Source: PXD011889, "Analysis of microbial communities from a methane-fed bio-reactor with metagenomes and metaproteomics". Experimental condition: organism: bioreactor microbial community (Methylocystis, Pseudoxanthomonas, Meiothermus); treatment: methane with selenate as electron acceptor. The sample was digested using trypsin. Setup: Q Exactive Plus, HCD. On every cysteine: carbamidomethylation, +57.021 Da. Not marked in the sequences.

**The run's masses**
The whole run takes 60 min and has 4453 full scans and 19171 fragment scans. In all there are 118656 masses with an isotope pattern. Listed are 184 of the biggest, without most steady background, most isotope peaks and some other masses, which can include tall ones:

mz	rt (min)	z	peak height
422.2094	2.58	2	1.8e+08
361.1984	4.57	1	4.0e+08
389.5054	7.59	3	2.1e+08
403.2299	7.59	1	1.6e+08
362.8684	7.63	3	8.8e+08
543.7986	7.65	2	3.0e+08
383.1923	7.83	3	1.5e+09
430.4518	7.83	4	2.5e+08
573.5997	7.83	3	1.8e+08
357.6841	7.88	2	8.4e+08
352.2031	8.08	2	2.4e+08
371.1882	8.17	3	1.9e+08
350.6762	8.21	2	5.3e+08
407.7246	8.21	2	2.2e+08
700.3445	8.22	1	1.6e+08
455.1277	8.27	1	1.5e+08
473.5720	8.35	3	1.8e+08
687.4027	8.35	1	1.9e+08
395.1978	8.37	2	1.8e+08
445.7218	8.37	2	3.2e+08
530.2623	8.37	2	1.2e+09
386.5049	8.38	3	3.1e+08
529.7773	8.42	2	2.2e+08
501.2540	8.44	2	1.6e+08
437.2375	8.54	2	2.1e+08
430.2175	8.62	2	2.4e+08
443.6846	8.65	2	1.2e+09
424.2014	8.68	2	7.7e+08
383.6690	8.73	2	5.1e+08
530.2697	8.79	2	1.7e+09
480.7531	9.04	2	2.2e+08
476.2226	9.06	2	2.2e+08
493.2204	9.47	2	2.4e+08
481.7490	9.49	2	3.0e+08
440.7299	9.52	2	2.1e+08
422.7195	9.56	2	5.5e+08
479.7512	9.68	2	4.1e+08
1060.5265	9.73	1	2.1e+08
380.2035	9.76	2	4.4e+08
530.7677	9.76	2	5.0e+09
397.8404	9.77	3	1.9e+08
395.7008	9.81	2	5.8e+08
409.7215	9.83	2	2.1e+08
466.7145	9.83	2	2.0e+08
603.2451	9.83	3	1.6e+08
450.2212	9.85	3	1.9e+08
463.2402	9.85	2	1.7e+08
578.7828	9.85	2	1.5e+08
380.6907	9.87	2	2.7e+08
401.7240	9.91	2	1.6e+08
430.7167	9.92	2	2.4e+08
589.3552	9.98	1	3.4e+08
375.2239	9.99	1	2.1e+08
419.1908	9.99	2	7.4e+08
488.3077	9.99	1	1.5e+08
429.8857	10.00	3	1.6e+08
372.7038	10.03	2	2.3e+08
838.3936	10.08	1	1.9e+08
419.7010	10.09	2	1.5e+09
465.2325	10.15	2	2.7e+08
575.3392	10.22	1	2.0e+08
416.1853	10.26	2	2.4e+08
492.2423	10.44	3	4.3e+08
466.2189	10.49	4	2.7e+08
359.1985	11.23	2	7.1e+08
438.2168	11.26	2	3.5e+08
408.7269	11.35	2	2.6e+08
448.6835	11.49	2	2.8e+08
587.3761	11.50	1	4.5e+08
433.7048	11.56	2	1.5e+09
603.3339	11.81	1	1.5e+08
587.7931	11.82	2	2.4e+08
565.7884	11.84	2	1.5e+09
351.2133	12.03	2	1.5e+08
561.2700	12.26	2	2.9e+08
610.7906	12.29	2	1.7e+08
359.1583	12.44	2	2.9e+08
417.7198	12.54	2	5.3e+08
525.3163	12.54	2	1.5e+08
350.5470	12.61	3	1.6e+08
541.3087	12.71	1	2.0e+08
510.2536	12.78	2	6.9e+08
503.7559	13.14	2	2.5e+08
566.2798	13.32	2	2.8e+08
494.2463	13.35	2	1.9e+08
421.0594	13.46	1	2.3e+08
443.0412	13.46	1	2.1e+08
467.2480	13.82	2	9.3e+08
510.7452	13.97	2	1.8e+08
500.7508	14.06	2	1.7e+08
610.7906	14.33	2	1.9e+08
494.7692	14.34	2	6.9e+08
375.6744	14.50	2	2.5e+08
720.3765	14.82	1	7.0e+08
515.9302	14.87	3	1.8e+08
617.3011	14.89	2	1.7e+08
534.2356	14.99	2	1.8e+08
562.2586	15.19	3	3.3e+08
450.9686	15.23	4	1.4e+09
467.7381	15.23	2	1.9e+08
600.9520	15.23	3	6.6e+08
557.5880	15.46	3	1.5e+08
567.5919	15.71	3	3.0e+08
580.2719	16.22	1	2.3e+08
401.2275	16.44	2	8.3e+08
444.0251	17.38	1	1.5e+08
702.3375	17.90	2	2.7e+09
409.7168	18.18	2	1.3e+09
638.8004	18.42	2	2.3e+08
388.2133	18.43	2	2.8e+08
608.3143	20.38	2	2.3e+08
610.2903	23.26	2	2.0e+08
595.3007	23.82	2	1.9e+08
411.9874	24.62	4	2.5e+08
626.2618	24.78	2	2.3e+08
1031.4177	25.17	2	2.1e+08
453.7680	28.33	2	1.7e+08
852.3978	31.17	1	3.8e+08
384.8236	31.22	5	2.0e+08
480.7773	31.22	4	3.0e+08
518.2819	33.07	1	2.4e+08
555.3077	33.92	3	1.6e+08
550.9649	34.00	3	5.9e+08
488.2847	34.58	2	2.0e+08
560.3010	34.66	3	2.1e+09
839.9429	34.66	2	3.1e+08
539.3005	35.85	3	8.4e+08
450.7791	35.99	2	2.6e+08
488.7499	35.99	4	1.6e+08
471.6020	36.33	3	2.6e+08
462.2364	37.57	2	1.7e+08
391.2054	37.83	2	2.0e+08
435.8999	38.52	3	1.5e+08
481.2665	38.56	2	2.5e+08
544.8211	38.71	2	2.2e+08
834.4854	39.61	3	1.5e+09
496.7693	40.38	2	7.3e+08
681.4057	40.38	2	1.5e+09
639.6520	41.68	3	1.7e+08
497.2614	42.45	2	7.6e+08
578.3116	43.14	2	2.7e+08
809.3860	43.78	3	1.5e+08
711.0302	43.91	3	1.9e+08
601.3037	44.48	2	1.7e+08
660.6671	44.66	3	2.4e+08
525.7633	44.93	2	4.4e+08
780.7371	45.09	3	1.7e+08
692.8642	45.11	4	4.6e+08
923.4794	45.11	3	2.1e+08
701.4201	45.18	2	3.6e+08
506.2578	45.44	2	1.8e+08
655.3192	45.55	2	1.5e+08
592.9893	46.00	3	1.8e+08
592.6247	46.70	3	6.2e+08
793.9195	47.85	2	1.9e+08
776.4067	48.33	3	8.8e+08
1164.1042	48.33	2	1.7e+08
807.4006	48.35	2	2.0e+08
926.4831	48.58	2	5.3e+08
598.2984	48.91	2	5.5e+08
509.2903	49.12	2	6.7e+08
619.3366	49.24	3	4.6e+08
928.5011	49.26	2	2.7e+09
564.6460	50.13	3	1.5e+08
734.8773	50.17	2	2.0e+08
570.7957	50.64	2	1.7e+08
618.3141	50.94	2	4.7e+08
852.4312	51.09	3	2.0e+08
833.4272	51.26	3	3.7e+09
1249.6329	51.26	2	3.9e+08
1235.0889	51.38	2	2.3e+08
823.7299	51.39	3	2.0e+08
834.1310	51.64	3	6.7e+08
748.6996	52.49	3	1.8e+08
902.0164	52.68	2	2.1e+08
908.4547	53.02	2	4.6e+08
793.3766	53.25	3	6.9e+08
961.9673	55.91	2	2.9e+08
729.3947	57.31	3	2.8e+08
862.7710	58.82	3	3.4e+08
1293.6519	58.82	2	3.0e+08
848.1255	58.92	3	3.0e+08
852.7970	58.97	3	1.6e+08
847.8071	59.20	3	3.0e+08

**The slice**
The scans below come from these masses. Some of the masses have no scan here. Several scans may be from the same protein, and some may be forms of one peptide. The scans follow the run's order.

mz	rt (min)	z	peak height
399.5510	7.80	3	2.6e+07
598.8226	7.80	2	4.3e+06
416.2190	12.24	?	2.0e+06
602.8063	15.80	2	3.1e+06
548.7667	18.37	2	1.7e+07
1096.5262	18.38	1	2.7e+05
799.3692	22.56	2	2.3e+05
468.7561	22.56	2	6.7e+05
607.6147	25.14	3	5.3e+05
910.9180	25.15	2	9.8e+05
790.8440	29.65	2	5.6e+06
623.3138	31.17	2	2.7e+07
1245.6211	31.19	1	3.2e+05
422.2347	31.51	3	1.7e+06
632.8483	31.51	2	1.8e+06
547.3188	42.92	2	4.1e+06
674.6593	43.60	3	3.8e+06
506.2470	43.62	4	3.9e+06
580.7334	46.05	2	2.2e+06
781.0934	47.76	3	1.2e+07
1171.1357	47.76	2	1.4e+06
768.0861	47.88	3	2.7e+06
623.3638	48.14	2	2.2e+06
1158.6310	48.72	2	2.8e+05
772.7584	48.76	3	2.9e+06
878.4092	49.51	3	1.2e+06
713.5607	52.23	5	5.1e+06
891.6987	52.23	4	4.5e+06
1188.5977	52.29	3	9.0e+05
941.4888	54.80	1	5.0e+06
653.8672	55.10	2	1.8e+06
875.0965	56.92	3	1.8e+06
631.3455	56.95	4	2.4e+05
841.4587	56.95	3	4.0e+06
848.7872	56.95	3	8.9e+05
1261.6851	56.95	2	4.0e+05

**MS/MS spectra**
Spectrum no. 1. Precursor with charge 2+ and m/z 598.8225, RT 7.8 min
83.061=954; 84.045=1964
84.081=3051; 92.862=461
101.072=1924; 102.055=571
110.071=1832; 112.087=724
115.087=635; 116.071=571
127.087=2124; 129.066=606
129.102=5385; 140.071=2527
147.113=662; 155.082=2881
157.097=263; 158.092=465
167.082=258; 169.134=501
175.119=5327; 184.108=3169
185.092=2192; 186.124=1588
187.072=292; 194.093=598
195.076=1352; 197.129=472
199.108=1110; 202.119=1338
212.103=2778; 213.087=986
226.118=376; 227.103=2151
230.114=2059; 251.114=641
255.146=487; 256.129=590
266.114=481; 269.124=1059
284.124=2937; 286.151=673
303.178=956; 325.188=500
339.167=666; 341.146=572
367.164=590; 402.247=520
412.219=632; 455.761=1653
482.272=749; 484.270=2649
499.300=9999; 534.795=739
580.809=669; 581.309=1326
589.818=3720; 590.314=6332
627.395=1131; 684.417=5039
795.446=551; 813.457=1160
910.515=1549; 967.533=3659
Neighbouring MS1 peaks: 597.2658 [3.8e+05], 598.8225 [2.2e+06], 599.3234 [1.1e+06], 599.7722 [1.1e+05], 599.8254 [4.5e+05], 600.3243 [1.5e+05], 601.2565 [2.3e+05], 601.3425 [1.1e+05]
Ion assignments:
84.045: imm E-H2O
84.081: imm K-NH3
101.072: a1
102.055: imm E
112.087: imm R-NH3
127.087: internal GP-CO
155.082: internal GP
158.092: y1-NH3
169.134: internal PV-CO
175.119: y1
186.124: internal GK
187.072: internal EG
197.129: internal PV
199.108: internal PE-CO
202.119: a2
212.103: b2-H2O
213.087: b2-NH3
227.103: internal PE
230.114: b2
256.129: internal TGP
266.114: internal GPE-H2O
269.124: b3-H2O
284.124: internal GPE
286.151: y2-NH3
303.178: y2
325.188: internal PVQ
341.146: internal GPEG
367.164: b4-NH3
402.247: y3
412.219: internal PEGK
455.761: y8^2+
482.272: y4-NH3
484.270: y9^2+
499.300: y4
534.795: y10^2+
589.818: precursor-H2O^2+
590.314: precursor-NH3^2+
627.395: y5
684.417: y6
795.446: y7-H2O
813.457: y7
910.515: y8
967.533: y9
Putative peptide: QTGPEGKPVQR
Conf.: 99%

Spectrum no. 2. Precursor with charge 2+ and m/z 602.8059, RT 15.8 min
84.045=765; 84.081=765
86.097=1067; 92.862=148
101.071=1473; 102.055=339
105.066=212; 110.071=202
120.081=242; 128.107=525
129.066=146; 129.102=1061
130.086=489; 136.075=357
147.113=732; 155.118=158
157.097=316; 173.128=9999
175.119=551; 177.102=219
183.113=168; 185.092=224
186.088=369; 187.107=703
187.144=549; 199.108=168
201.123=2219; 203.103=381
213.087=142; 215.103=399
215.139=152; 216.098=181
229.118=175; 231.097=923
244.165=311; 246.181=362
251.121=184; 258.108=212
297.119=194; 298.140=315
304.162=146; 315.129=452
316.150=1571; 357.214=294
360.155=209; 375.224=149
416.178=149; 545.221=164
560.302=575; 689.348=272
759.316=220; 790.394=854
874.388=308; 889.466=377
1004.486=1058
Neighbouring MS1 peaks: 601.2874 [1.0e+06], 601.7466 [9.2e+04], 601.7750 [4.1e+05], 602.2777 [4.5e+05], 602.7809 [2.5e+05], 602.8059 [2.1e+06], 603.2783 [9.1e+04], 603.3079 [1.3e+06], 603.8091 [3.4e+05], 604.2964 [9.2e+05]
Ion assignments:
84.045: imm E-H2O
84.081: imm K-NH3
101.071: imm Q
102.055: imm E
129.102: y1-H2O
130.086: y1-NH3
147.113: y1
173.128: a2
183.113: b2-H2O
186.088: internal GQ
187.107: internal VD-CO
201.123: b2
203.103: internal TE-CO
213.087: internal TE-H2O
215.103: internal VD
229.118: internal EV
231.097: internal TE
246.181: y2
258.108: internal QE
297.119: internal EGQ-H2O
298.140: b3-H2O
315.129: internal EGQ
316.150: b3
357.214: y3-H2O
375.224: y3
416.178: internal TEGQ
560.302: y5
689.348: y6
790.394: y7
889.466: y8
1004.486: y9
Putative peptide: TVDVTEGQEVK
Conf.: 99%

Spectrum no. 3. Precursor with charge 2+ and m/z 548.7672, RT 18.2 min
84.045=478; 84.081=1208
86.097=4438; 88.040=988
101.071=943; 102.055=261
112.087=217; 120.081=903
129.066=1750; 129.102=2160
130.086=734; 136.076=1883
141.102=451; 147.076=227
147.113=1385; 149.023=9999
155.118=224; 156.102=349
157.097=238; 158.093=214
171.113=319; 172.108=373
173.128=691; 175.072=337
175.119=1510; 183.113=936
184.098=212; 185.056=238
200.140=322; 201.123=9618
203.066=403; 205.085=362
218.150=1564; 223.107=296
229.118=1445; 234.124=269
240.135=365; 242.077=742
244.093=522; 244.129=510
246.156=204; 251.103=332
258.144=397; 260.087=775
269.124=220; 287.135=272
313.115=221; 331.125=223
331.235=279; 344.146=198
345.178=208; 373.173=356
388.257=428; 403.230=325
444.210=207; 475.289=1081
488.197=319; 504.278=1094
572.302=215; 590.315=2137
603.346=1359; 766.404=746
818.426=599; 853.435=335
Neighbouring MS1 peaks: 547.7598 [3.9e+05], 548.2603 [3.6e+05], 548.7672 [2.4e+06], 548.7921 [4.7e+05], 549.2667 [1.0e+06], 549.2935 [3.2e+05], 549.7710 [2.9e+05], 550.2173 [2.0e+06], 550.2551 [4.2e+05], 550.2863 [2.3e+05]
Ion assignments:
84.045: imm E-H2O
88.040: imm D
101.071: a2
102.055: imm E
112.087: imm R-NH3
129.066: b2
136.076: imm Y
158.093: y1-NH3
175.119: y1
244.093: b3
287.135: y2-NH3
313.115: b4-H2O
331.125: b4
403.230: y3
504.278: y4
603.346: y5
766.404: y6
853.435: y7
Putative peptide: AGDSYVTVER
Conf.: 99%

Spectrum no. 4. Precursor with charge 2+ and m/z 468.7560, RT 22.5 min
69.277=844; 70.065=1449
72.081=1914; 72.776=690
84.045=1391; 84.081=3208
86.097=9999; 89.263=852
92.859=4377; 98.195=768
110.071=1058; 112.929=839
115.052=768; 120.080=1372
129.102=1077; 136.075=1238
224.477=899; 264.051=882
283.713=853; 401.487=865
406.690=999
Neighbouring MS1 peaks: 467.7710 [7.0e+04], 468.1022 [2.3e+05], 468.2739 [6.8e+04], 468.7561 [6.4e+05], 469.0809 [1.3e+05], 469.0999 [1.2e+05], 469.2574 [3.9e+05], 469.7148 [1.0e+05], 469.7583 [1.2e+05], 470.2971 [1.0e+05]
Ion assignments: nothing assigned
Putative peptide: unknown

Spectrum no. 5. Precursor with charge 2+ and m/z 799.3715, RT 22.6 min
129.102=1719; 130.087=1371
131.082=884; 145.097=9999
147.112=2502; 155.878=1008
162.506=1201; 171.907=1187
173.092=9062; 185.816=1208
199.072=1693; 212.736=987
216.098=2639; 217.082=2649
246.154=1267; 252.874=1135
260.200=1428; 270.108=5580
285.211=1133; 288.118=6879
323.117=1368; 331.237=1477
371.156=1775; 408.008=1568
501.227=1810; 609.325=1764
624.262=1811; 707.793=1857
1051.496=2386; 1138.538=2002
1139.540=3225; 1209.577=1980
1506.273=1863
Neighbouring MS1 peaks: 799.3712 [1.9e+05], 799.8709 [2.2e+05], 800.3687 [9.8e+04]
Ion assignments:
129.102: y1-H2O
130.087: y1-NH3
145.097: a2
147.112: y1
173.092: b2
199.072: internal DT-H2O
217.082: internal DT
260.200: y2
270.108: b3-H2O
288.118: b3
331.237: y3
371.156: b4-H2O
609.325: y5
1051.496: y9
1138.538: y10
1209.577: y11
Putative peptide: TADTASAENQYDALK
Conf.: 99%

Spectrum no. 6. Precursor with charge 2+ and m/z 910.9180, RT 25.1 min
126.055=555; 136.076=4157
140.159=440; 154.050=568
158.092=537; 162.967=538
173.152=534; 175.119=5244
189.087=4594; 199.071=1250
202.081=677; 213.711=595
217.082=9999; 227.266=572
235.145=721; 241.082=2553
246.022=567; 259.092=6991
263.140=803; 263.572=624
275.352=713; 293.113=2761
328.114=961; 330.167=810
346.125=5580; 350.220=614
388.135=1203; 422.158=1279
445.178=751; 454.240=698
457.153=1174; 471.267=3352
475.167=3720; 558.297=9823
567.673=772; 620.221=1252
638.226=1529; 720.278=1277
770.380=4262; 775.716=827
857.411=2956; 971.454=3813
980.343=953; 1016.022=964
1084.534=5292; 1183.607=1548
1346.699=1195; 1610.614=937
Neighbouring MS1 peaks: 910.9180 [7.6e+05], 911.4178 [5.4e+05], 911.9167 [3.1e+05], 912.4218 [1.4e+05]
Ion assignments:
136.076: imm Y
158.092: y1-NH3
175.119: y1
189.087: a2
199.071: b2-H2O
202.081: internal NS
217.082: b2
235.145: internal YV-CO
241.082: internal EE-H2O
259.092: internal EE
263.140: internal YV
293.113: internal EY
328.114: b3-H2O
346.125: b3
388.135: internal EEE
422.158: internal EEY
454.240: y4-NH3
457.153: b4-H2O
471.267: y4
475.167: b4
558.297: y5
620.221: b5-H2O
638.226: b5
770.380: y7
857.411: y8
971.454: y9
1084.534: y10
1183.607: y11
Putative peptide: SEEEYVINSPDSPAQR
Conf.: 99%

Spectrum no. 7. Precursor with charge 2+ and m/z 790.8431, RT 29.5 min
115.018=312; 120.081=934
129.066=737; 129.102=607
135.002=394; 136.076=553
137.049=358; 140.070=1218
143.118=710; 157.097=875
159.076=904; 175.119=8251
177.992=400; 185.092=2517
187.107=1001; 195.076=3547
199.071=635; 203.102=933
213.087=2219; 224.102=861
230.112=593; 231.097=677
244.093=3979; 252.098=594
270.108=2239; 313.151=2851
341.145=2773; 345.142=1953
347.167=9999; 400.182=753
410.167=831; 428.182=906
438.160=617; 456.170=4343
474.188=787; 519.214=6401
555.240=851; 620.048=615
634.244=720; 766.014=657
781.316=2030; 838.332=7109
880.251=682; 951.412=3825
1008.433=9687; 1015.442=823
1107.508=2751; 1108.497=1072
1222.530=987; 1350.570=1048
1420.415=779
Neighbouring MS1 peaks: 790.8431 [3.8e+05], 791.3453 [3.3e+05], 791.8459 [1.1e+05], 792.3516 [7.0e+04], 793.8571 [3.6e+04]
Ion assignments:
120.081: imm F
129.066: internal GA
129.102: internal VG-CO
157.097: internal VG
159.076: internal TG
175.119: y1
203.102: a2
213.087: b2-H2O
230.112: internal TGA
231.097: b2
244.093: internal GAD
270.108: b3-H2O
341.145: b4-H2O
345.142: internal TGAD
347.167: y3
456.170: b5-H2O
474.188: b5
519.214: y5
555.240: b6-H2O
634.244: y6
781.316: y7
838.332: y8
951.412: y9
1008.433: y10
1107.508: y11
1222.530: y12
1350.570: y14
Putative peptide: ETGADVGLGFDGDGDR
Conf.: 99%

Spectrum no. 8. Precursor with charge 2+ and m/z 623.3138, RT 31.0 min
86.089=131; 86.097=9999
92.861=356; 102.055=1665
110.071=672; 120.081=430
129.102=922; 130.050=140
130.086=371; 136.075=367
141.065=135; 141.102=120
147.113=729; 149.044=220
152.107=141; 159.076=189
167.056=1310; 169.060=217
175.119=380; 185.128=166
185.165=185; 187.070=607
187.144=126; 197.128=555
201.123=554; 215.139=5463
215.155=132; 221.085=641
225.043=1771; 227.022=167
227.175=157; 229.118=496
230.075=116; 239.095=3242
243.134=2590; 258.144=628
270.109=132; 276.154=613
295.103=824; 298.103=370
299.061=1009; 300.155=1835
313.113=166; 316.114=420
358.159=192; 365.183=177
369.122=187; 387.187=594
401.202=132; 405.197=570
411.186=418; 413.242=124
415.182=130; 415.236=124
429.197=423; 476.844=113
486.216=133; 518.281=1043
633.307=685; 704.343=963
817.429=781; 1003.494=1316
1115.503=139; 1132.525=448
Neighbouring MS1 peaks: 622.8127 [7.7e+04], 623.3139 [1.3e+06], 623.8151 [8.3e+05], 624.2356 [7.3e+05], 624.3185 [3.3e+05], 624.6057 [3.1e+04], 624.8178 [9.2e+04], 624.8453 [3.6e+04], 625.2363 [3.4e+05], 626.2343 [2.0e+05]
Ion assignments:
86.097: imm L/I
102.055: imm E
129.102: y1-H2O
130.086: y1-NH3
147.113: y1
159.076: internal EG-CO
169.060: internal EG-H2O
185.128: internal LA
187.070: internal EG
201.123: internal DL-CO
215.139: a2
229.118: internal DL
243.134: b2
258.144: y2-H2O
276.154: y2
298.103: internal EGE-H2O
300.155: b3
316.114: internal EGE
358.159: internal DLE
387.187: y3-H2O
401.202: a4
405.197: y3
411.186: b4-H2O
413.242: internal LADL
429.197: b4
518.281: y4
633.307: y5
704.343: y6
817.429: y7
1003.494: y9
1115.503: y10-NH3
1132.525: y10
Putative peptide: LEGELADLEEK
Conf.: 99%

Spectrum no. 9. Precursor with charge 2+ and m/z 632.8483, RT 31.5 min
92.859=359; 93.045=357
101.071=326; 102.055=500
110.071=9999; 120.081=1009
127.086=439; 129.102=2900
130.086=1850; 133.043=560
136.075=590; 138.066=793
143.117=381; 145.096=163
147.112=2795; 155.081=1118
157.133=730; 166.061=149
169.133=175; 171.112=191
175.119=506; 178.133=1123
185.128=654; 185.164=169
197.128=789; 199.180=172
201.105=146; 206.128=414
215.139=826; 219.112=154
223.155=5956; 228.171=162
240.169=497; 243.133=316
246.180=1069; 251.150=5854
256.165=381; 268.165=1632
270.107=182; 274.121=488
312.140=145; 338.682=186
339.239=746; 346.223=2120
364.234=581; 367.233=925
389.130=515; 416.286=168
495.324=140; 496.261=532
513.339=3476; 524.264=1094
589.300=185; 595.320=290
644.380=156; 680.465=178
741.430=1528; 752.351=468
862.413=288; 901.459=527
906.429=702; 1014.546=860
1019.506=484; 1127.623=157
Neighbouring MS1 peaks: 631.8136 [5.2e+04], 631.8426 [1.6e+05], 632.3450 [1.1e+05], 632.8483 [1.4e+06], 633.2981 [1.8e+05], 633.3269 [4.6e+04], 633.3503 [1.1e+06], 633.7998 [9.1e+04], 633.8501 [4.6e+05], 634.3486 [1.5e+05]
Ion assignments:
110.071: imm H
127.086: internal PG-CO
129.102: y1-H2O
130.086: y1-NH3
133.043: imm C(cam)
143.117: internal GL-CO
147.112: y1
155.081: internal PG
171.112: internal GL
223.155: a2
228.171: y2-H2O
246.180: y2
251.150: b2
268.165: internal PGL
274.121: internal LC
346.223: b3-H2O
364.234: b3
367.233: internal PGLV
389.130: internal CPM
416.286: y4
496.261: internal PMPGL
513.339: y5
524.264: b4
644.380: y6
741.430: y7
752.351: b6
901.459: y8
906.429: b8
1014.546: y9
1019.506: b9
1127.623: y10
Putative peptide: HLLCPMPGLVK
Conf.: 99%

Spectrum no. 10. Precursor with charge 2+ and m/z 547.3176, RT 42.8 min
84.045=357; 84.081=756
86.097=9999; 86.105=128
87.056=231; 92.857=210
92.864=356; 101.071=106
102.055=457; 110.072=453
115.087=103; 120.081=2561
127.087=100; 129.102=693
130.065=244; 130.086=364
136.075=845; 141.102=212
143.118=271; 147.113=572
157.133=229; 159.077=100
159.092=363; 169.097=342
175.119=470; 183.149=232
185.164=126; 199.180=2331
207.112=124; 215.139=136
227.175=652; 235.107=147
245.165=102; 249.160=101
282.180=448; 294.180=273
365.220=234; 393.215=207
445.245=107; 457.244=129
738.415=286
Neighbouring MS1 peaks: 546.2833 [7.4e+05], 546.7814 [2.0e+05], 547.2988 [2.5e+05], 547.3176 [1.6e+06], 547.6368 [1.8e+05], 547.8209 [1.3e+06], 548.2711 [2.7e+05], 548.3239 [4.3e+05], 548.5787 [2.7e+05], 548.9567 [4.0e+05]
Ion assignments:
84.045: imm E-H2O
84.081: imm K-NH3
86.097: imm L/I
102.055: imm E
120.081: imm F
129.102: y1-H2O
130.086: y1-NH3
136.075: imm Y
141.102: internal PA-CO
147.113: y1
169.097: internal PA
199.180: a2
227.175: b2
282.180: internal PAL
294.180: y2
445.245: internal PALY
457.244: y3
738.415: y6
Putative peptide: LLEPALYFK
Conf.: 30%
Could also be: LIEPALYFK [30%]
These differ only by I and L, which have the same mass.

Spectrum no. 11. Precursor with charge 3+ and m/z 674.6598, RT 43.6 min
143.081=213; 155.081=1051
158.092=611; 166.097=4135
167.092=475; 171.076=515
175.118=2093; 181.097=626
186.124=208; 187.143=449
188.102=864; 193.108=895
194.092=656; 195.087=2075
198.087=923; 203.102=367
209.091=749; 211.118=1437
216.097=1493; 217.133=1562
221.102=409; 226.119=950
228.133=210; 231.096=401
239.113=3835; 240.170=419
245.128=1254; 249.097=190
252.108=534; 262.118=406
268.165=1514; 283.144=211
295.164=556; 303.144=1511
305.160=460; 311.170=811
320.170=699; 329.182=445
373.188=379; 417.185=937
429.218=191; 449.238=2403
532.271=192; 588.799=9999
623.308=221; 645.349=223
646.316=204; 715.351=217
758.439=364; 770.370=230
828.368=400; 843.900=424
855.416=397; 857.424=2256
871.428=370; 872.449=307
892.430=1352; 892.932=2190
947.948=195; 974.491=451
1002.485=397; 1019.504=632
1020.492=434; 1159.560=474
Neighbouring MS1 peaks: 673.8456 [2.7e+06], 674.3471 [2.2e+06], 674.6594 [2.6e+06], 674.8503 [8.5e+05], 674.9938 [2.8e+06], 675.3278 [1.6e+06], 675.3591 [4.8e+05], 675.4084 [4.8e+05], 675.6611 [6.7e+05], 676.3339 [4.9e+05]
Ion assignments:
158.092: y1-NH3
175.118: y1
211.118: a2
221.102: b2-H2O
239.113: b2
305.160: y2-NH3
373.188: internal PQF
429.218: y6^2+
588.799: y8^2+
646.316: y9^2+
770.370: y11^2+
828.368: b7-H2O
843.900: y12^2+
857.424: y6
892.430: y13^2+
892.932: y13^2+ isotope
1159.560: y8-NH3
Putative peptide: HTPFFTN[Deamidated]YRPQFYFR
Conf.: 99%

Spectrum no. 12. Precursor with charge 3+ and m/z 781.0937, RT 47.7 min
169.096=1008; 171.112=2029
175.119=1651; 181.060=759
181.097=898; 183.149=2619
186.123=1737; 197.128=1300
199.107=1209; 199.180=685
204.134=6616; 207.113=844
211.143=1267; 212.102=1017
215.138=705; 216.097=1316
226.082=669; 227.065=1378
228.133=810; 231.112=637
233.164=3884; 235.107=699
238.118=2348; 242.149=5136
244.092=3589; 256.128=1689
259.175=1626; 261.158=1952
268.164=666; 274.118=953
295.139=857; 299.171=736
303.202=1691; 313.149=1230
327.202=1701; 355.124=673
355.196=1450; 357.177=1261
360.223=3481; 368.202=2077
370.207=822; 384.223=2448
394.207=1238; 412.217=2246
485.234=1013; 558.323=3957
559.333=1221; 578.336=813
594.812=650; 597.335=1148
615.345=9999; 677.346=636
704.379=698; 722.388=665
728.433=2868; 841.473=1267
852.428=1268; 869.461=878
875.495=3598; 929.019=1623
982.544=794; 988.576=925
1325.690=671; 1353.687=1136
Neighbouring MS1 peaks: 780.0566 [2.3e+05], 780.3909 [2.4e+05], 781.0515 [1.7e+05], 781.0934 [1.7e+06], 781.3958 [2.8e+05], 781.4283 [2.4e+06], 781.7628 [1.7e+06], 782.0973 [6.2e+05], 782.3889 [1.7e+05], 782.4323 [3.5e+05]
Ion assignments:
171.112: internal GL
181.097: internal PT-H2O
183.149: internal PI-CO
186.123: y2-H2O
199.107: internal PT
204.134: y2
207.113: internal SF-CO
211.143: internal PI
212.102: internal PN
216.097: internal QD-CO
233.164: internal FI-CO
235.107: internal SF
238.118: internal GPT-H2O
242.149: b3
244.092: internal QD
256.128: internal GPT
261.158: internal FI
268.164: internal PIG
299.171: y7-H2O^2+
303.202: y3
313.149: internal GPTG
355.196: internal PIGS
357.177: internal LQD
360.223: y4
368.202: internal PNR
370.207: b4
412.217: internal PTGVG
485.234: b5
558.323: y6
578.336: internal PNRPI
594.812: b12-H2O^2+
597.335: y7-H2O
615.345: y7
677.346: b13^2+
728.433: y8
852.428: b8
875.495: y9
929.019: y18^2+
988.576: y10
1325.690: a13
1353.687: b13
Putative peptide: AGLQDPNRPIGSFIFLGPTGVGK
Conf.: 99%

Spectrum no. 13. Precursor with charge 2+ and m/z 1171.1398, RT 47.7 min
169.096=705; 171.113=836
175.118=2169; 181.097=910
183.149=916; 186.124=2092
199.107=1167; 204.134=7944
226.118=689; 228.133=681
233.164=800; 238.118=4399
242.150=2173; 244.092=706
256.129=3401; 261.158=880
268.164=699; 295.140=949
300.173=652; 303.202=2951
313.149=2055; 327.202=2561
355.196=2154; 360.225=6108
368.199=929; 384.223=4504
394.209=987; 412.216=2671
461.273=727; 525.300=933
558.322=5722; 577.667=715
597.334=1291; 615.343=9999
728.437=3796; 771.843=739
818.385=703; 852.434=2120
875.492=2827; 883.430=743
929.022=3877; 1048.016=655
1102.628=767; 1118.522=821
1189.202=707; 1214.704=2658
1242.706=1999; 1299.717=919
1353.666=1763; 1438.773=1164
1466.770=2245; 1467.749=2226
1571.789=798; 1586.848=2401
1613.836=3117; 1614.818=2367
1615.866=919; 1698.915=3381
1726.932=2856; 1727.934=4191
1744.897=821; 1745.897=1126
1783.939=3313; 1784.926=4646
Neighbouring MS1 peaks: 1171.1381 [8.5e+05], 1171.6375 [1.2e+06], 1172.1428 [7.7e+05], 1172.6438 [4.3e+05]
The same neutral mass as scan 12, at another charge and at about the same time. Shared peaks include scan 12's y2, y3, y4, y6, y7, y8, y9 and y18^2+.
Ion assignments:
171.113: internal GL
181.097: internal PT-H2O
186.124: y2-H2O
199.107: internal PT
204.134: y2
233.164: internal FI-CO
238.118: internal GPT-H2O
242.150: b3
244.092: internal QD
256.129: internal GPT
261.158: internal FI
268.164: internal PIG
303.202: y3
313.149: internal GPTG
355.196: internal PIGS
360.225: y4
412.216: internal PTGVG
461.273: y5
558.322: y6
597.334: y7-H2O
615.343: y7
728.437: y8
852.434: b8
875.492: y9
929.022: y18^2+
1353.666: b13
1438.773: a14
1466.770: b14
1613.836: b15
1726.932: b16
1727.934: b16 isotope
1783.939: b17
Putative peptide: AGLQDPNRPIGSFIFLGPTGVGK
Conf.: 99%

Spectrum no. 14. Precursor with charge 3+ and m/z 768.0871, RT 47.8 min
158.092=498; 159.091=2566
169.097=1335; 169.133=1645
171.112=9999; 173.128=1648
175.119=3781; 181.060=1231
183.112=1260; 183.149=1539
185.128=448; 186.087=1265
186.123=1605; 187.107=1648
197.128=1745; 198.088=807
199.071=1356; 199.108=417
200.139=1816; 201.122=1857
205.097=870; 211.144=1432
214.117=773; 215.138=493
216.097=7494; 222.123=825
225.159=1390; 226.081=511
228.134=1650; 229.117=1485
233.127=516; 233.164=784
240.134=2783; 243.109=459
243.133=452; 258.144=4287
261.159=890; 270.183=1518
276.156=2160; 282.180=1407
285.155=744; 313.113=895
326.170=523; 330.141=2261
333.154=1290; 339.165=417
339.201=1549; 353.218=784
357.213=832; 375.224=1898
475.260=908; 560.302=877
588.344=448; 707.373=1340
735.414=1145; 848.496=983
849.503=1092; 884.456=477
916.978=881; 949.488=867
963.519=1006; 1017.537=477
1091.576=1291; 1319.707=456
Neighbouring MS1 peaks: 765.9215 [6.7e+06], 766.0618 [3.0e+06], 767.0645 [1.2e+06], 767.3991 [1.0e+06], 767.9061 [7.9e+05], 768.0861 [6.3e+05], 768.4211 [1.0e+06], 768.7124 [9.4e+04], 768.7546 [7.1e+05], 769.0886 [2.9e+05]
Ion assignments:
171.112: b2
258.144: y2-H2O
270.183: b3
276.156: y2
285.155: internal GQV
326.170: internal PVE
333.154: internal FGQ
339.201: b4-H2O
357.213: b4
375.224: y3
475.260: y8^2+
560.302: y5
707.373: y6
916.978: y16^2+
949.488: y8
Putative peptide: VAVSIFGRPTPVELEFGQVEK
Conf.: 90%

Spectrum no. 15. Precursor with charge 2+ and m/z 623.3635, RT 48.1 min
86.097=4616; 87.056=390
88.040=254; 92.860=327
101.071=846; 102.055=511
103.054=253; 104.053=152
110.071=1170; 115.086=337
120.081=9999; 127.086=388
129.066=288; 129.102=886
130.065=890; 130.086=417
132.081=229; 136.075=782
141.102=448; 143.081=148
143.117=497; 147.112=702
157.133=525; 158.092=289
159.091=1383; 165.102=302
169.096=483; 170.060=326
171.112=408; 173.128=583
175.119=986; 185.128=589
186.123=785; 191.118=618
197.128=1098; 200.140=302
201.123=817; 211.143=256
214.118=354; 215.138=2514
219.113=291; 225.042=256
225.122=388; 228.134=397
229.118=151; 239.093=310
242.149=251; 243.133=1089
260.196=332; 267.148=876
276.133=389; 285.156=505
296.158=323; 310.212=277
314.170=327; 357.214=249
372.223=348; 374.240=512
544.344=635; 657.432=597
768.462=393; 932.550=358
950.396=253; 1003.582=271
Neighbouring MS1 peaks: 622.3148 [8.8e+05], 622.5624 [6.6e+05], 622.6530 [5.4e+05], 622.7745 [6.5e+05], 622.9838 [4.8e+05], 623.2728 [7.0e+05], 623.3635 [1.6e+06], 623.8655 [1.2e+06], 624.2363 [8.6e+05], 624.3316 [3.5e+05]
Ion assignments:
86.097: imm L/I
87.056: imm N
101.071: imm Q
102.055: a1
120.081: imm F
129.102: y1-H2O
130.086: y1-NH3
143.117: internal LG-CO
147.112: y1
157.133: internal LA-CO
171.112: internal LG
185.128: internal LA
191.118: internal AF-CO
200.140: internal LN-CO
215.138: a2
219.113: internal AF
225.122: b2-H2O
228.134: internal LN
242.149: internal QL
243.133: b2
260.196: y2
276.133: internal FQ
285.156: internal GLN
296.158: b3-H2O
314.170: b3
357.214: y3-NH3
374.240: y3
544.344: y5
657.432: y6
768.462: y7-NH3
932.550: y8
1003.582: y9
Putative peptide: ELAFQLGLNLK
Conf.: 50%
Could also be: ELAFQLGLNIK [50%]
These differ only by I and L, which have the same mass.

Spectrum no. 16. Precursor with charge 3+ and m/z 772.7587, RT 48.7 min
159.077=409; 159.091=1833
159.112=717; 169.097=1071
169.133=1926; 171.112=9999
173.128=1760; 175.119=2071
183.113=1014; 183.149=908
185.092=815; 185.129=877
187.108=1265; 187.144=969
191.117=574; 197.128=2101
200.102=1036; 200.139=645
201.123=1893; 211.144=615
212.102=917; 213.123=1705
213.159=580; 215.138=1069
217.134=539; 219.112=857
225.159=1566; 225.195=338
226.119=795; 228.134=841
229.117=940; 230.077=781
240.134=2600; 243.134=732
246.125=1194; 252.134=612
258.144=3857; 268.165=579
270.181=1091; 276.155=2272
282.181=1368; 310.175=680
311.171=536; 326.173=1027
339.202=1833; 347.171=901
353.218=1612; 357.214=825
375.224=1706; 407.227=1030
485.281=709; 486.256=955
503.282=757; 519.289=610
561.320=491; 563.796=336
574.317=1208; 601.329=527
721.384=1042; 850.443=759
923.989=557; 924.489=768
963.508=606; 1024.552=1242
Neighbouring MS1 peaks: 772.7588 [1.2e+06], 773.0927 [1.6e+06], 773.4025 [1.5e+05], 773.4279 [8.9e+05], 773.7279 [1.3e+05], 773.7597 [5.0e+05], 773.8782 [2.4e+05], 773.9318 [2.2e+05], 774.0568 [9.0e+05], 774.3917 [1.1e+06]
Ion assignments:
171.112: b2
258.144: y2-H2O
270.181: b3
276.155: y2
326.173: internal PVE
339.202: b4-H2O
347.171: internal FAQ
357.214: b4
375.224: y3
486.256: y4-NH3
503.282: y4
574.317: y5
721.384: y6
923.989: y16^2+
924.489: y16^2+ isotope
963.508: y8
Putative peptide: VAVSIFGRPTPVELEFAQVEK
Conf.: 99%

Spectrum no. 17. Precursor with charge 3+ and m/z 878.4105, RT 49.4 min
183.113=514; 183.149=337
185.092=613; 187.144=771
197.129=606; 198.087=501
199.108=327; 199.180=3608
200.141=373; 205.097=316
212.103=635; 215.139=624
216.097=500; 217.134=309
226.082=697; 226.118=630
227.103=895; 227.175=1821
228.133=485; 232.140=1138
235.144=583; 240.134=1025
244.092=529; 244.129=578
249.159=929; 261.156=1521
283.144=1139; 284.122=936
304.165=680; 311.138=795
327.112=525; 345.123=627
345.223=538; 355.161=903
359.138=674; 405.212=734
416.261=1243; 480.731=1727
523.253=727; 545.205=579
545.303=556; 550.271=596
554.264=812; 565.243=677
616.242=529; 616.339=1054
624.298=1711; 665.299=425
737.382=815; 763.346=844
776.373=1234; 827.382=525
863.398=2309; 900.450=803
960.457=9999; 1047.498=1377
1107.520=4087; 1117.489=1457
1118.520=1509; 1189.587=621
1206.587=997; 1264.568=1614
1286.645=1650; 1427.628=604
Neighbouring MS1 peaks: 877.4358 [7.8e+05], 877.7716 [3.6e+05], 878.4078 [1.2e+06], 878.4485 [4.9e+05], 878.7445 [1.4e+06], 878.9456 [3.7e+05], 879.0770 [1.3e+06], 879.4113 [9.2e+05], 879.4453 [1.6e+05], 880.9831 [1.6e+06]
Ion assignments:
185.092: internal PS
199.108: internal PT
227.103: internal PE
232.140: y2
249.159: a2
283.144: internal FY-CO
284.122: internal PEG
311.138: internal FY
327.112: internal PSC-H2O
345.123: internal PSC
345.223: y3
355.161: internal PEGA
359.138: internal CPT
405.212: b3
416.261: y4
480.731: y9^2+
545.205: internal PSCAE
545.303: y5
554.264: y10^2+
565.243: b4
616.242: internal PSCAEA
616.339: y6
763.346: b6
776.373: y7
863.398: y8
960.457: y9
1107.520: y10
1117.489: b10
1206.587: y11
1264.568: b11
1427.628: b12
Putative peptide: YLQCPTPEGAFYVFPSCAEAIGR
Conf.: 99%

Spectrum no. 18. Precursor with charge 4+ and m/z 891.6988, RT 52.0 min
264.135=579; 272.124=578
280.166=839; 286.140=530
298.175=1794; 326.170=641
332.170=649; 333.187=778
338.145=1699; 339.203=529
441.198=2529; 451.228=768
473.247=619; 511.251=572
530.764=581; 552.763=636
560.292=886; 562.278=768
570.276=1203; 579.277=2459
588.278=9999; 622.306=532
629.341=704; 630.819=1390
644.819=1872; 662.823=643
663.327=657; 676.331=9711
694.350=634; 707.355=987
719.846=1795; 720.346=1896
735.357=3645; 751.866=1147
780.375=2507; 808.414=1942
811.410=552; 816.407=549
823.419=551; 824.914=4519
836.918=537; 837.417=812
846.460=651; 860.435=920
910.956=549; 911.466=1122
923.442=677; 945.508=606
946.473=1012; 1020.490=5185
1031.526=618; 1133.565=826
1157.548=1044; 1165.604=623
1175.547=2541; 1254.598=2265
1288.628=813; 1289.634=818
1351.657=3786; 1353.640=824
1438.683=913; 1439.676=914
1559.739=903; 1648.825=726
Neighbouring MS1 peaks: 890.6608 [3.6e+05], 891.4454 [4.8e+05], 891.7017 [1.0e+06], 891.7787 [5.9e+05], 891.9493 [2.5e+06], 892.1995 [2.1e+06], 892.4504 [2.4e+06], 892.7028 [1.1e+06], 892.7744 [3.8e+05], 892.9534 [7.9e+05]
Ion assignments:
272.124: internal DGV
280.166: internal PLS-H2O
286.140: internal IDG
298.175: internal PLS
326.170: internal PLD
332.170: internal PPH
338.145: b3
441.198: internal PLDD
451.228: b4
473.247: b8^2+
530.764: b9^2+
562.278: y5
570.276: b5-H2O
579.277: y10^2+
629.341: internal PLSPPH
644.819: b11^2+
676.331: y12^2+
707.355: a6
719.846: y13^2+
720.346: y13^2+ isotope
735.357: b6
808.414: y7
816.407: y15-NH3^2+
824.914: y15^2+
836.918: b15^2+
837.417: b15^2+ isotope
860.435: y16^2+
910.956: y17^2+
911.466: y26^3+
923.442: y8
946.473: y18^2+
1020.490: y9
1157.548: y10
1175.547: b10
1254.598: y11
1288.628: b11
1289.634: b11 isotope
1351.657: y12
1438.683: y13
1439.676: y13 isotope
1648.825: y15
Putative peptide: AHELHFPLDDIIDGVATAPLSPPHPDFVQAMGR
Conf.: 99%

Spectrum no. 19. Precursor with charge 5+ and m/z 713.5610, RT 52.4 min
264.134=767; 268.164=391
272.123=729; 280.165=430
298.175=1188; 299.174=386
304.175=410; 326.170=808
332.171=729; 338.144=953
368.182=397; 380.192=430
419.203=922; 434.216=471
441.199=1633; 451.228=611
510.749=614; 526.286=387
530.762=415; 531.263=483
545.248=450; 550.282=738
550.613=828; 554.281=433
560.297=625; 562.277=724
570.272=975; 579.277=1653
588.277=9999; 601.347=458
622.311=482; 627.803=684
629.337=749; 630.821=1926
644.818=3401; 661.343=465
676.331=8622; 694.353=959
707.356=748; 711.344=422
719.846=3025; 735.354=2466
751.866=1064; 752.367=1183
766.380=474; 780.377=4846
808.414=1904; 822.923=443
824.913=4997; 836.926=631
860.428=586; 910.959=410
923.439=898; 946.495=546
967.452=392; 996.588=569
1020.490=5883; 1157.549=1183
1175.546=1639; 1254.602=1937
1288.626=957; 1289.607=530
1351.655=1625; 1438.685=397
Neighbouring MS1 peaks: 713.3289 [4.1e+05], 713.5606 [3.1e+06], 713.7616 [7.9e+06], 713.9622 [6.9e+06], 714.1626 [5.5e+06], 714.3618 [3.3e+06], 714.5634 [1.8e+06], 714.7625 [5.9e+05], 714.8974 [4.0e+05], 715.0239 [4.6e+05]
Same neutral mass as scan 18, in a different charge state and at about the same time. The peaks in common include scan 18's y11, y12, y12^2+, y13, y13^2+, y15^2+, y16^2+ and y17^2+.
Ion assignments:
272.123: internal DGV
280.165: internal PLS-H2O
298.175: internal PLS
326.170: internal PLD
332.171: internal PPH
338.144: b3
368.182: b6^2+
380.192: internal HEL
419.203: internal SPPH
434.216: y4
441.199: internal PLDD
451.228: b4
510.749: y9^2+
530.762: b9^2+
531.263: b9^2+ isotope
545.248: y5-NH3
550.282: y15^3+
550.613: y15^3+ isotope
554.281: internal PLDDI
562.277: y5
570.272: b5-H2O
579.277: y10^2+
627.803: y11^2+
629.337: internal PLSPPH
644.818: b11^2+
661.343: y6
676.331: y12^2+
707.356: a6
719.846: y13^2+
735.354: b6
808.414: y7
824.913: y15^2+
836.926: b15^2+
860.428: y16^2+
910.959: y17^2+
923.439: y8
1020.490: y9
1157.549: y10
1175.546: b10
1254.602: y11
1288.626: b11
1351.655: y12
1438.685: y13
Putative peptide: AHELHFPLDDIIDGVATAPLSPPHPDFVQAMGR
Conf.: 99%

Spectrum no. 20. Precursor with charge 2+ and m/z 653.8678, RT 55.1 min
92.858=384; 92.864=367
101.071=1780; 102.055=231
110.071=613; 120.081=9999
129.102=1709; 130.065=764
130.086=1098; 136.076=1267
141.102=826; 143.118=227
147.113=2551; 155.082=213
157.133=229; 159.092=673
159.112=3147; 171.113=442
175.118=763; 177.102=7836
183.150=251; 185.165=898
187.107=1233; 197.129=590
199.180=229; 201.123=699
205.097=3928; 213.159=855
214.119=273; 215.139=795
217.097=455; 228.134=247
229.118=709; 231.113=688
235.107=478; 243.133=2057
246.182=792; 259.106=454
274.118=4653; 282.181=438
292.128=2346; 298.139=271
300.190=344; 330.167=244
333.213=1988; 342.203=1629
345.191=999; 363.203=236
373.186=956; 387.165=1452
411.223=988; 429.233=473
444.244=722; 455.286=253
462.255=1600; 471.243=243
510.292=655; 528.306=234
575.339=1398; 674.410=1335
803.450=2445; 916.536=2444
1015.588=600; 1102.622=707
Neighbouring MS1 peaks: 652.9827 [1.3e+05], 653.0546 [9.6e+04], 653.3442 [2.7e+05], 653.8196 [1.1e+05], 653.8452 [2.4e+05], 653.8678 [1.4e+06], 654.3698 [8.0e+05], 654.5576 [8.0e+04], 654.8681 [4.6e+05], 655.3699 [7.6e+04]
Ion assignments:
102.055: imm E
120.081: imm F
129.102: y1-H2O
130.086: y1-NH3
147.113: y1
159.112: internal SV-CO
177.102: a2
185.165: internal VL-CO
187.107: internal SV
201.123: internal EV-CO
205.097: b2
213.159: internal VL
215.139: internal LE-CO
217.097: internal FS-H2O
229.118: internal EV
235.107: internal FS
243.133: internal LE
246.182: y2
274.118: b3-H2O
282.181: internal SVL-H2O
292.128: b3
300.190: internal SVL
330.167: internal IES
333.213: y3
342.203: internal VLE
373.186: b4-H2O
429.233: internal SVLE
444.244: y4-H2O
455.286: internal LEVI
462.255: y4
471.243: internal EVIE
575.339: y5
674.410: y6
803.450: y7
916.536: y8
Putative peptide: GFSVLEVIESVK
Conf.: 99%

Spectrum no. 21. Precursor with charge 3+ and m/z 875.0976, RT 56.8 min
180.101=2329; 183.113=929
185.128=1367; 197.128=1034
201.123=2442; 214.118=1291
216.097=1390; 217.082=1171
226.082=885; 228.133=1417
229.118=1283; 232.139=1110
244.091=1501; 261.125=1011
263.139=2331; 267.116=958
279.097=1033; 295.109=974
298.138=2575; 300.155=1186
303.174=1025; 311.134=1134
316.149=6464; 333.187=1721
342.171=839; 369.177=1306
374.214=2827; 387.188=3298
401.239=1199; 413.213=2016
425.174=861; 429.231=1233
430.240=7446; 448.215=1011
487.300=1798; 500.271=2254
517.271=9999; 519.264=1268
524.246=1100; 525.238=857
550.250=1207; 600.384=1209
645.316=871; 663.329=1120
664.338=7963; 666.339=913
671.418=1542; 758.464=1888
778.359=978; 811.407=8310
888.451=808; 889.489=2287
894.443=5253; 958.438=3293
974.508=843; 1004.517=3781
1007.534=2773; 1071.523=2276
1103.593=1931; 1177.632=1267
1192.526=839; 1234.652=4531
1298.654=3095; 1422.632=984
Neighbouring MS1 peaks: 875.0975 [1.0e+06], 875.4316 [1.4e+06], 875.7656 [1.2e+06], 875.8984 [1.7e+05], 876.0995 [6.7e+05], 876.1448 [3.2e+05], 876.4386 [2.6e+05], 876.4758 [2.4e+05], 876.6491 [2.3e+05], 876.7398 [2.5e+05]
Ion assignments:
303.174: y2
311.134: b3-H2O
374.214: y3
425.174: b4-H2O
487.300: y4
524.246: b5-H2O
525.238: b5-NH3
600.384: y5
671.418: y6
758.464: y7
889.489: y8
1004.517: y9
1103.593: y10
Putative peptide: EAQNVAAMLTTFNEVDMSALIAQR
Conf.: 90%

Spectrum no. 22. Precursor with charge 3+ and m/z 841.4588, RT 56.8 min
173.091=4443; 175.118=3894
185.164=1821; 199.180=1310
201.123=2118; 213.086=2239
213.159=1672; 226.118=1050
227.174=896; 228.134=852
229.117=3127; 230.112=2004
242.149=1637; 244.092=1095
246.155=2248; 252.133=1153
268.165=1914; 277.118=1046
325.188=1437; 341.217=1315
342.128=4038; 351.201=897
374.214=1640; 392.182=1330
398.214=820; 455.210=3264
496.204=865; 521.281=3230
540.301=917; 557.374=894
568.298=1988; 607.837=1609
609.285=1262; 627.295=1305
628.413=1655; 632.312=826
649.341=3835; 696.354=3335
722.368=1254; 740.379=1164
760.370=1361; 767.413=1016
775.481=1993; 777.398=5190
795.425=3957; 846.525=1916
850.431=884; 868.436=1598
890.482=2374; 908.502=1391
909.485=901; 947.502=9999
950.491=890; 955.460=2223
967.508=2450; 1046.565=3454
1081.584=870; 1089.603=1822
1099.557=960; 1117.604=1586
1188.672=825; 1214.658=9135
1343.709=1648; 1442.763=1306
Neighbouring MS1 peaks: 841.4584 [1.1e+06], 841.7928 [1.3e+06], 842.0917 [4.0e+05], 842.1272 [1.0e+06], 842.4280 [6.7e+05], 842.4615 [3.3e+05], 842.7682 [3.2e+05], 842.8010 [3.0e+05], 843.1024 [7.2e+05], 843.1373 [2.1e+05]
Ion assignments:
173.091: b2
175.118: y1
185.164: internal VI-CO
199.180: internal LL-CO
201.123: internal VE-CO
213.086: internal PD
213.159: internal VI
227.174: internal LL
228.134: internal QV
229.117: internal VE
242.149: a3
246.155: y2
252.133: b3-H2O
268.165: internal PAV
325.188: internal PAVG
341.217: internal LQV
342.128: internal PDE
374.214: y3
455.210: internal PDEL
496.204: b5-H2O
521.281: y4
568.298: internal PDELL
607.837: y11^2+
609.285: b6-H2O
627.295: b6
632.312: y5-NH3
649.341: y5
696.354: internal PDELLQ
722.368: b7-H2O
740.379: b7
760.370: y6-NH3
777.398: y6
850.431: b8-H2O
868.436: b8
890.482: y7
947.502: y8
967.508: b9
1046.565: y9
1117.604: y10
1214.658: y11
1343.709: y12
1442.763: y13
Putative peptide: TAPDELLQVIVEPAVGLQQFQAR
Conf.: 99%

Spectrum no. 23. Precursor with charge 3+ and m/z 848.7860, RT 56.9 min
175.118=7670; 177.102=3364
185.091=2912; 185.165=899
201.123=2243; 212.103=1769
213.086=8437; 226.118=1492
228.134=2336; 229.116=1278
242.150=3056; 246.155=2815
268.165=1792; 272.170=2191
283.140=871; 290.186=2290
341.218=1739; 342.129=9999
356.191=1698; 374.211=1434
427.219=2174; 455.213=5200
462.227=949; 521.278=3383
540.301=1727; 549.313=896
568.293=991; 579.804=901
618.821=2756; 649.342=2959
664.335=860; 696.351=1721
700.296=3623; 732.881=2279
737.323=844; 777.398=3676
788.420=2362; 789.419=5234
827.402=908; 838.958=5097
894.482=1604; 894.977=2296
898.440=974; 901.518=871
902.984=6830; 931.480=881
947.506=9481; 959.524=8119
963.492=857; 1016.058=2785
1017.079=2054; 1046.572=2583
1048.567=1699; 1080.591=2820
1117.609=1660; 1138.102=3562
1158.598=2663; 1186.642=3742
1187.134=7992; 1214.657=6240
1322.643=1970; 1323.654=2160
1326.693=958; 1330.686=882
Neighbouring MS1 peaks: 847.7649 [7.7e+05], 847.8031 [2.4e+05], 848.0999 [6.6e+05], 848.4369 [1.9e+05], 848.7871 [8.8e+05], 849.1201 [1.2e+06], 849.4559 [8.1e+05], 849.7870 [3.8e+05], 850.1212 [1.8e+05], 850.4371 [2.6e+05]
Against scan 22, the neutral mass is about 21.98 Da heavier. The peaks in common include scan 22's y3, y4, y5, y6, y8, y9, y10 and y11.
Ion assignments:
175.118: y1
185.091: internal PD-CO
213.086: internal PD
228.134: internal QV
242.150: a3
246.155: y2
268.165: internal PAV
341.218: internal LQV
342.129: internal PDE
374.211: y3
455.213: internal PDEL
521.278: y4
568.293: internal PDELL
649.342: y5
696.351: internal PDELLQ
732.881: y13^2+
777.398: y6
789.419: y14^2+
838.958: y15^2+
894.482: y16-NH3^2+
894.977: y16-NH3^2+ isotope
902.984: y16^2+
947.506: y8
959.524: y17^2+
1016.058: y18^2+
1046.572: y9
1080.591: b10
1117.609: y10
1138.102: y20^2+
1186.642: y21^2+
1187.134: y21^2+ isotope
1214.657: y11
1330.686: b12
Putative peptide: TAPDELLQVIVEPAVGLQQFQAR + a sodium ion in place of a proton (+21.982 Da) (site open)
Conf.: 90%

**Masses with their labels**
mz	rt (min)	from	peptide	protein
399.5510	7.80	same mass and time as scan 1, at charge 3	QTGPEGKPVQR	sucC
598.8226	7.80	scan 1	QTGPEGKPVQR	sucC
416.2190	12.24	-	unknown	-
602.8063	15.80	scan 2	TVDVTEGQEVK	propionyl-CoA carboxylase (A0ABX6EE67)
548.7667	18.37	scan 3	AGDSYVTVER	clpB
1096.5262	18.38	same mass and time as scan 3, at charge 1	AGDSYVTVER	clpB
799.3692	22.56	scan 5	TADTASAENQYDALK	clpB
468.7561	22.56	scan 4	unknown	-
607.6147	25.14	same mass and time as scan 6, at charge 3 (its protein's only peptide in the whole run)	SEEEYVINSPDSPAQR	OmpA family protein (A0A7G9TH95) (rests on one peptide)
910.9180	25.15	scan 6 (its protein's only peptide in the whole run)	SEEEYVINSPDSPAQR	OmpA family protein (A0A7G9TH95) (rests on one peptide)
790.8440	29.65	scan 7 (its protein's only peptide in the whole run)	ETGADVGLGFDGDGDR	Phosphoglucomutase (A0A9W6GVF2) (rests on one peptide)
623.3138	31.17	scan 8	LEGELADLEEK	clpB
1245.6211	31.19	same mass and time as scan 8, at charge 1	LEGELADLEEK	clpB
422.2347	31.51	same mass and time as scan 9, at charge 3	HLLCPMPGLVK	propionyl-CoA carboxylase (A0ABX6EE67)
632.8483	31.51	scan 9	HLLCPMPGLVK	propionyl-CoA carboxylase (A0ABX6EE67)
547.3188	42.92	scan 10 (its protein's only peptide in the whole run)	LLEPALYFK (only a guess)	cysE, if the peptide is right (rests on one peptide)
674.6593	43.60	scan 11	HTPFFTN[Deamidated]YRPQFYFR	Elongation factor Tu (A0A9W6GUG1)
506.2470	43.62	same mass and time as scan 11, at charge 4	HTPFFTN[Deamidated]YRPQFYFR	Elongation factor Tu (A0A9W6GUG1)
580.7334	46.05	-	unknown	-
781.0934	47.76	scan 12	AGLQDPNRPIGSFIFLGPTGVGK	clpB
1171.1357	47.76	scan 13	AGLQDPNRPIGSFIFLGPTGVGK	clpB
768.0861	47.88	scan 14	VAVSIFGRPTPVELEFGQVEK	nusG
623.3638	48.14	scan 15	ELAFQLGLNLK (I or L uncertain)	sucC
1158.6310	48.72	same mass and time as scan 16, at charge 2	VAVSIFGRPTPVELEFAQVEK	a variant or close relative of nusG
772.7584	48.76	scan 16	VAVSIFGRPTPVELEFAQVEK	a variant or close relative of nusG
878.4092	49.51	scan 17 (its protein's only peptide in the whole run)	YLQCPTPEGAFYVFPSCAEAIGR	aatA (rests on one peptide)
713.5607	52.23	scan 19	AHELHFPLDDIIDGVATAPLSPPHPDFVQAMGR	mch
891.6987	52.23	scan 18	AHELHFPLDDIIDGVATAPLSPPHPDFVQAMGR	mch
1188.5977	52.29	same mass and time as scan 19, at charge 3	AHELHFPLDDIIDGVATAPLSPPHPDFVQAMGR	mch
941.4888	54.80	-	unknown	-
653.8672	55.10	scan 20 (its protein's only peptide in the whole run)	GFSVLEVIESVK	galE (rests on one peptide)
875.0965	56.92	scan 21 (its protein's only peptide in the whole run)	EAQNVAAMLTTFNEVDMSALIAQR	sucB (rests on one peptide)
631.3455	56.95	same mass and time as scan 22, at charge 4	TAPDELLQVIVEPAVGLQQFQAR	a variant or close relative of sucC
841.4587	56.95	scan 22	TAPDELLQVIVEPAVGLQQFQAR	a variant or close relative of sucC
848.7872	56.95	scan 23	TAPDELLQVIVEPAVGLQQFQAR with a sodium ion in place of a proton (+21.982 Da) (unlocalised)	a variant or close relative of sucC
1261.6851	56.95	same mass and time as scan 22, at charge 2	TAPDELLQVIVEPAVGLQQFQAR	a variant or close relative of sucC

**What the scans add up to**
- Scans 1, 15, 22 and 23: 3 peptides of Succinate--CoA ligase [ADP-forming] subunit beta (sucC, A0ABX6EIR5, Methylocystis rosea) or of its close relatives.
- Scans 2 and 9: 2 peptides of propionyl-CoA carboxylase (F7D13_03330, A0ABX6EE67, Methylocystis rosea). These scans cover residues 602-623 of its 669 residues.
- Scans 3, 5, 8, 12 and 13: 4 peptides of Chaperone protein ClpB (clpB, A0A9W6GSE5, Methylocystis echinoides). These scans cover residues 102-111, 150-164, 446-456 and 590-612 of its 875 residues.
- Scans 14 and 16: 2 peptides of Transcription termination/antitermination protein NusG (nusG, A0A9W6LQP9, Methylocystis echinoides) or of its close relatives.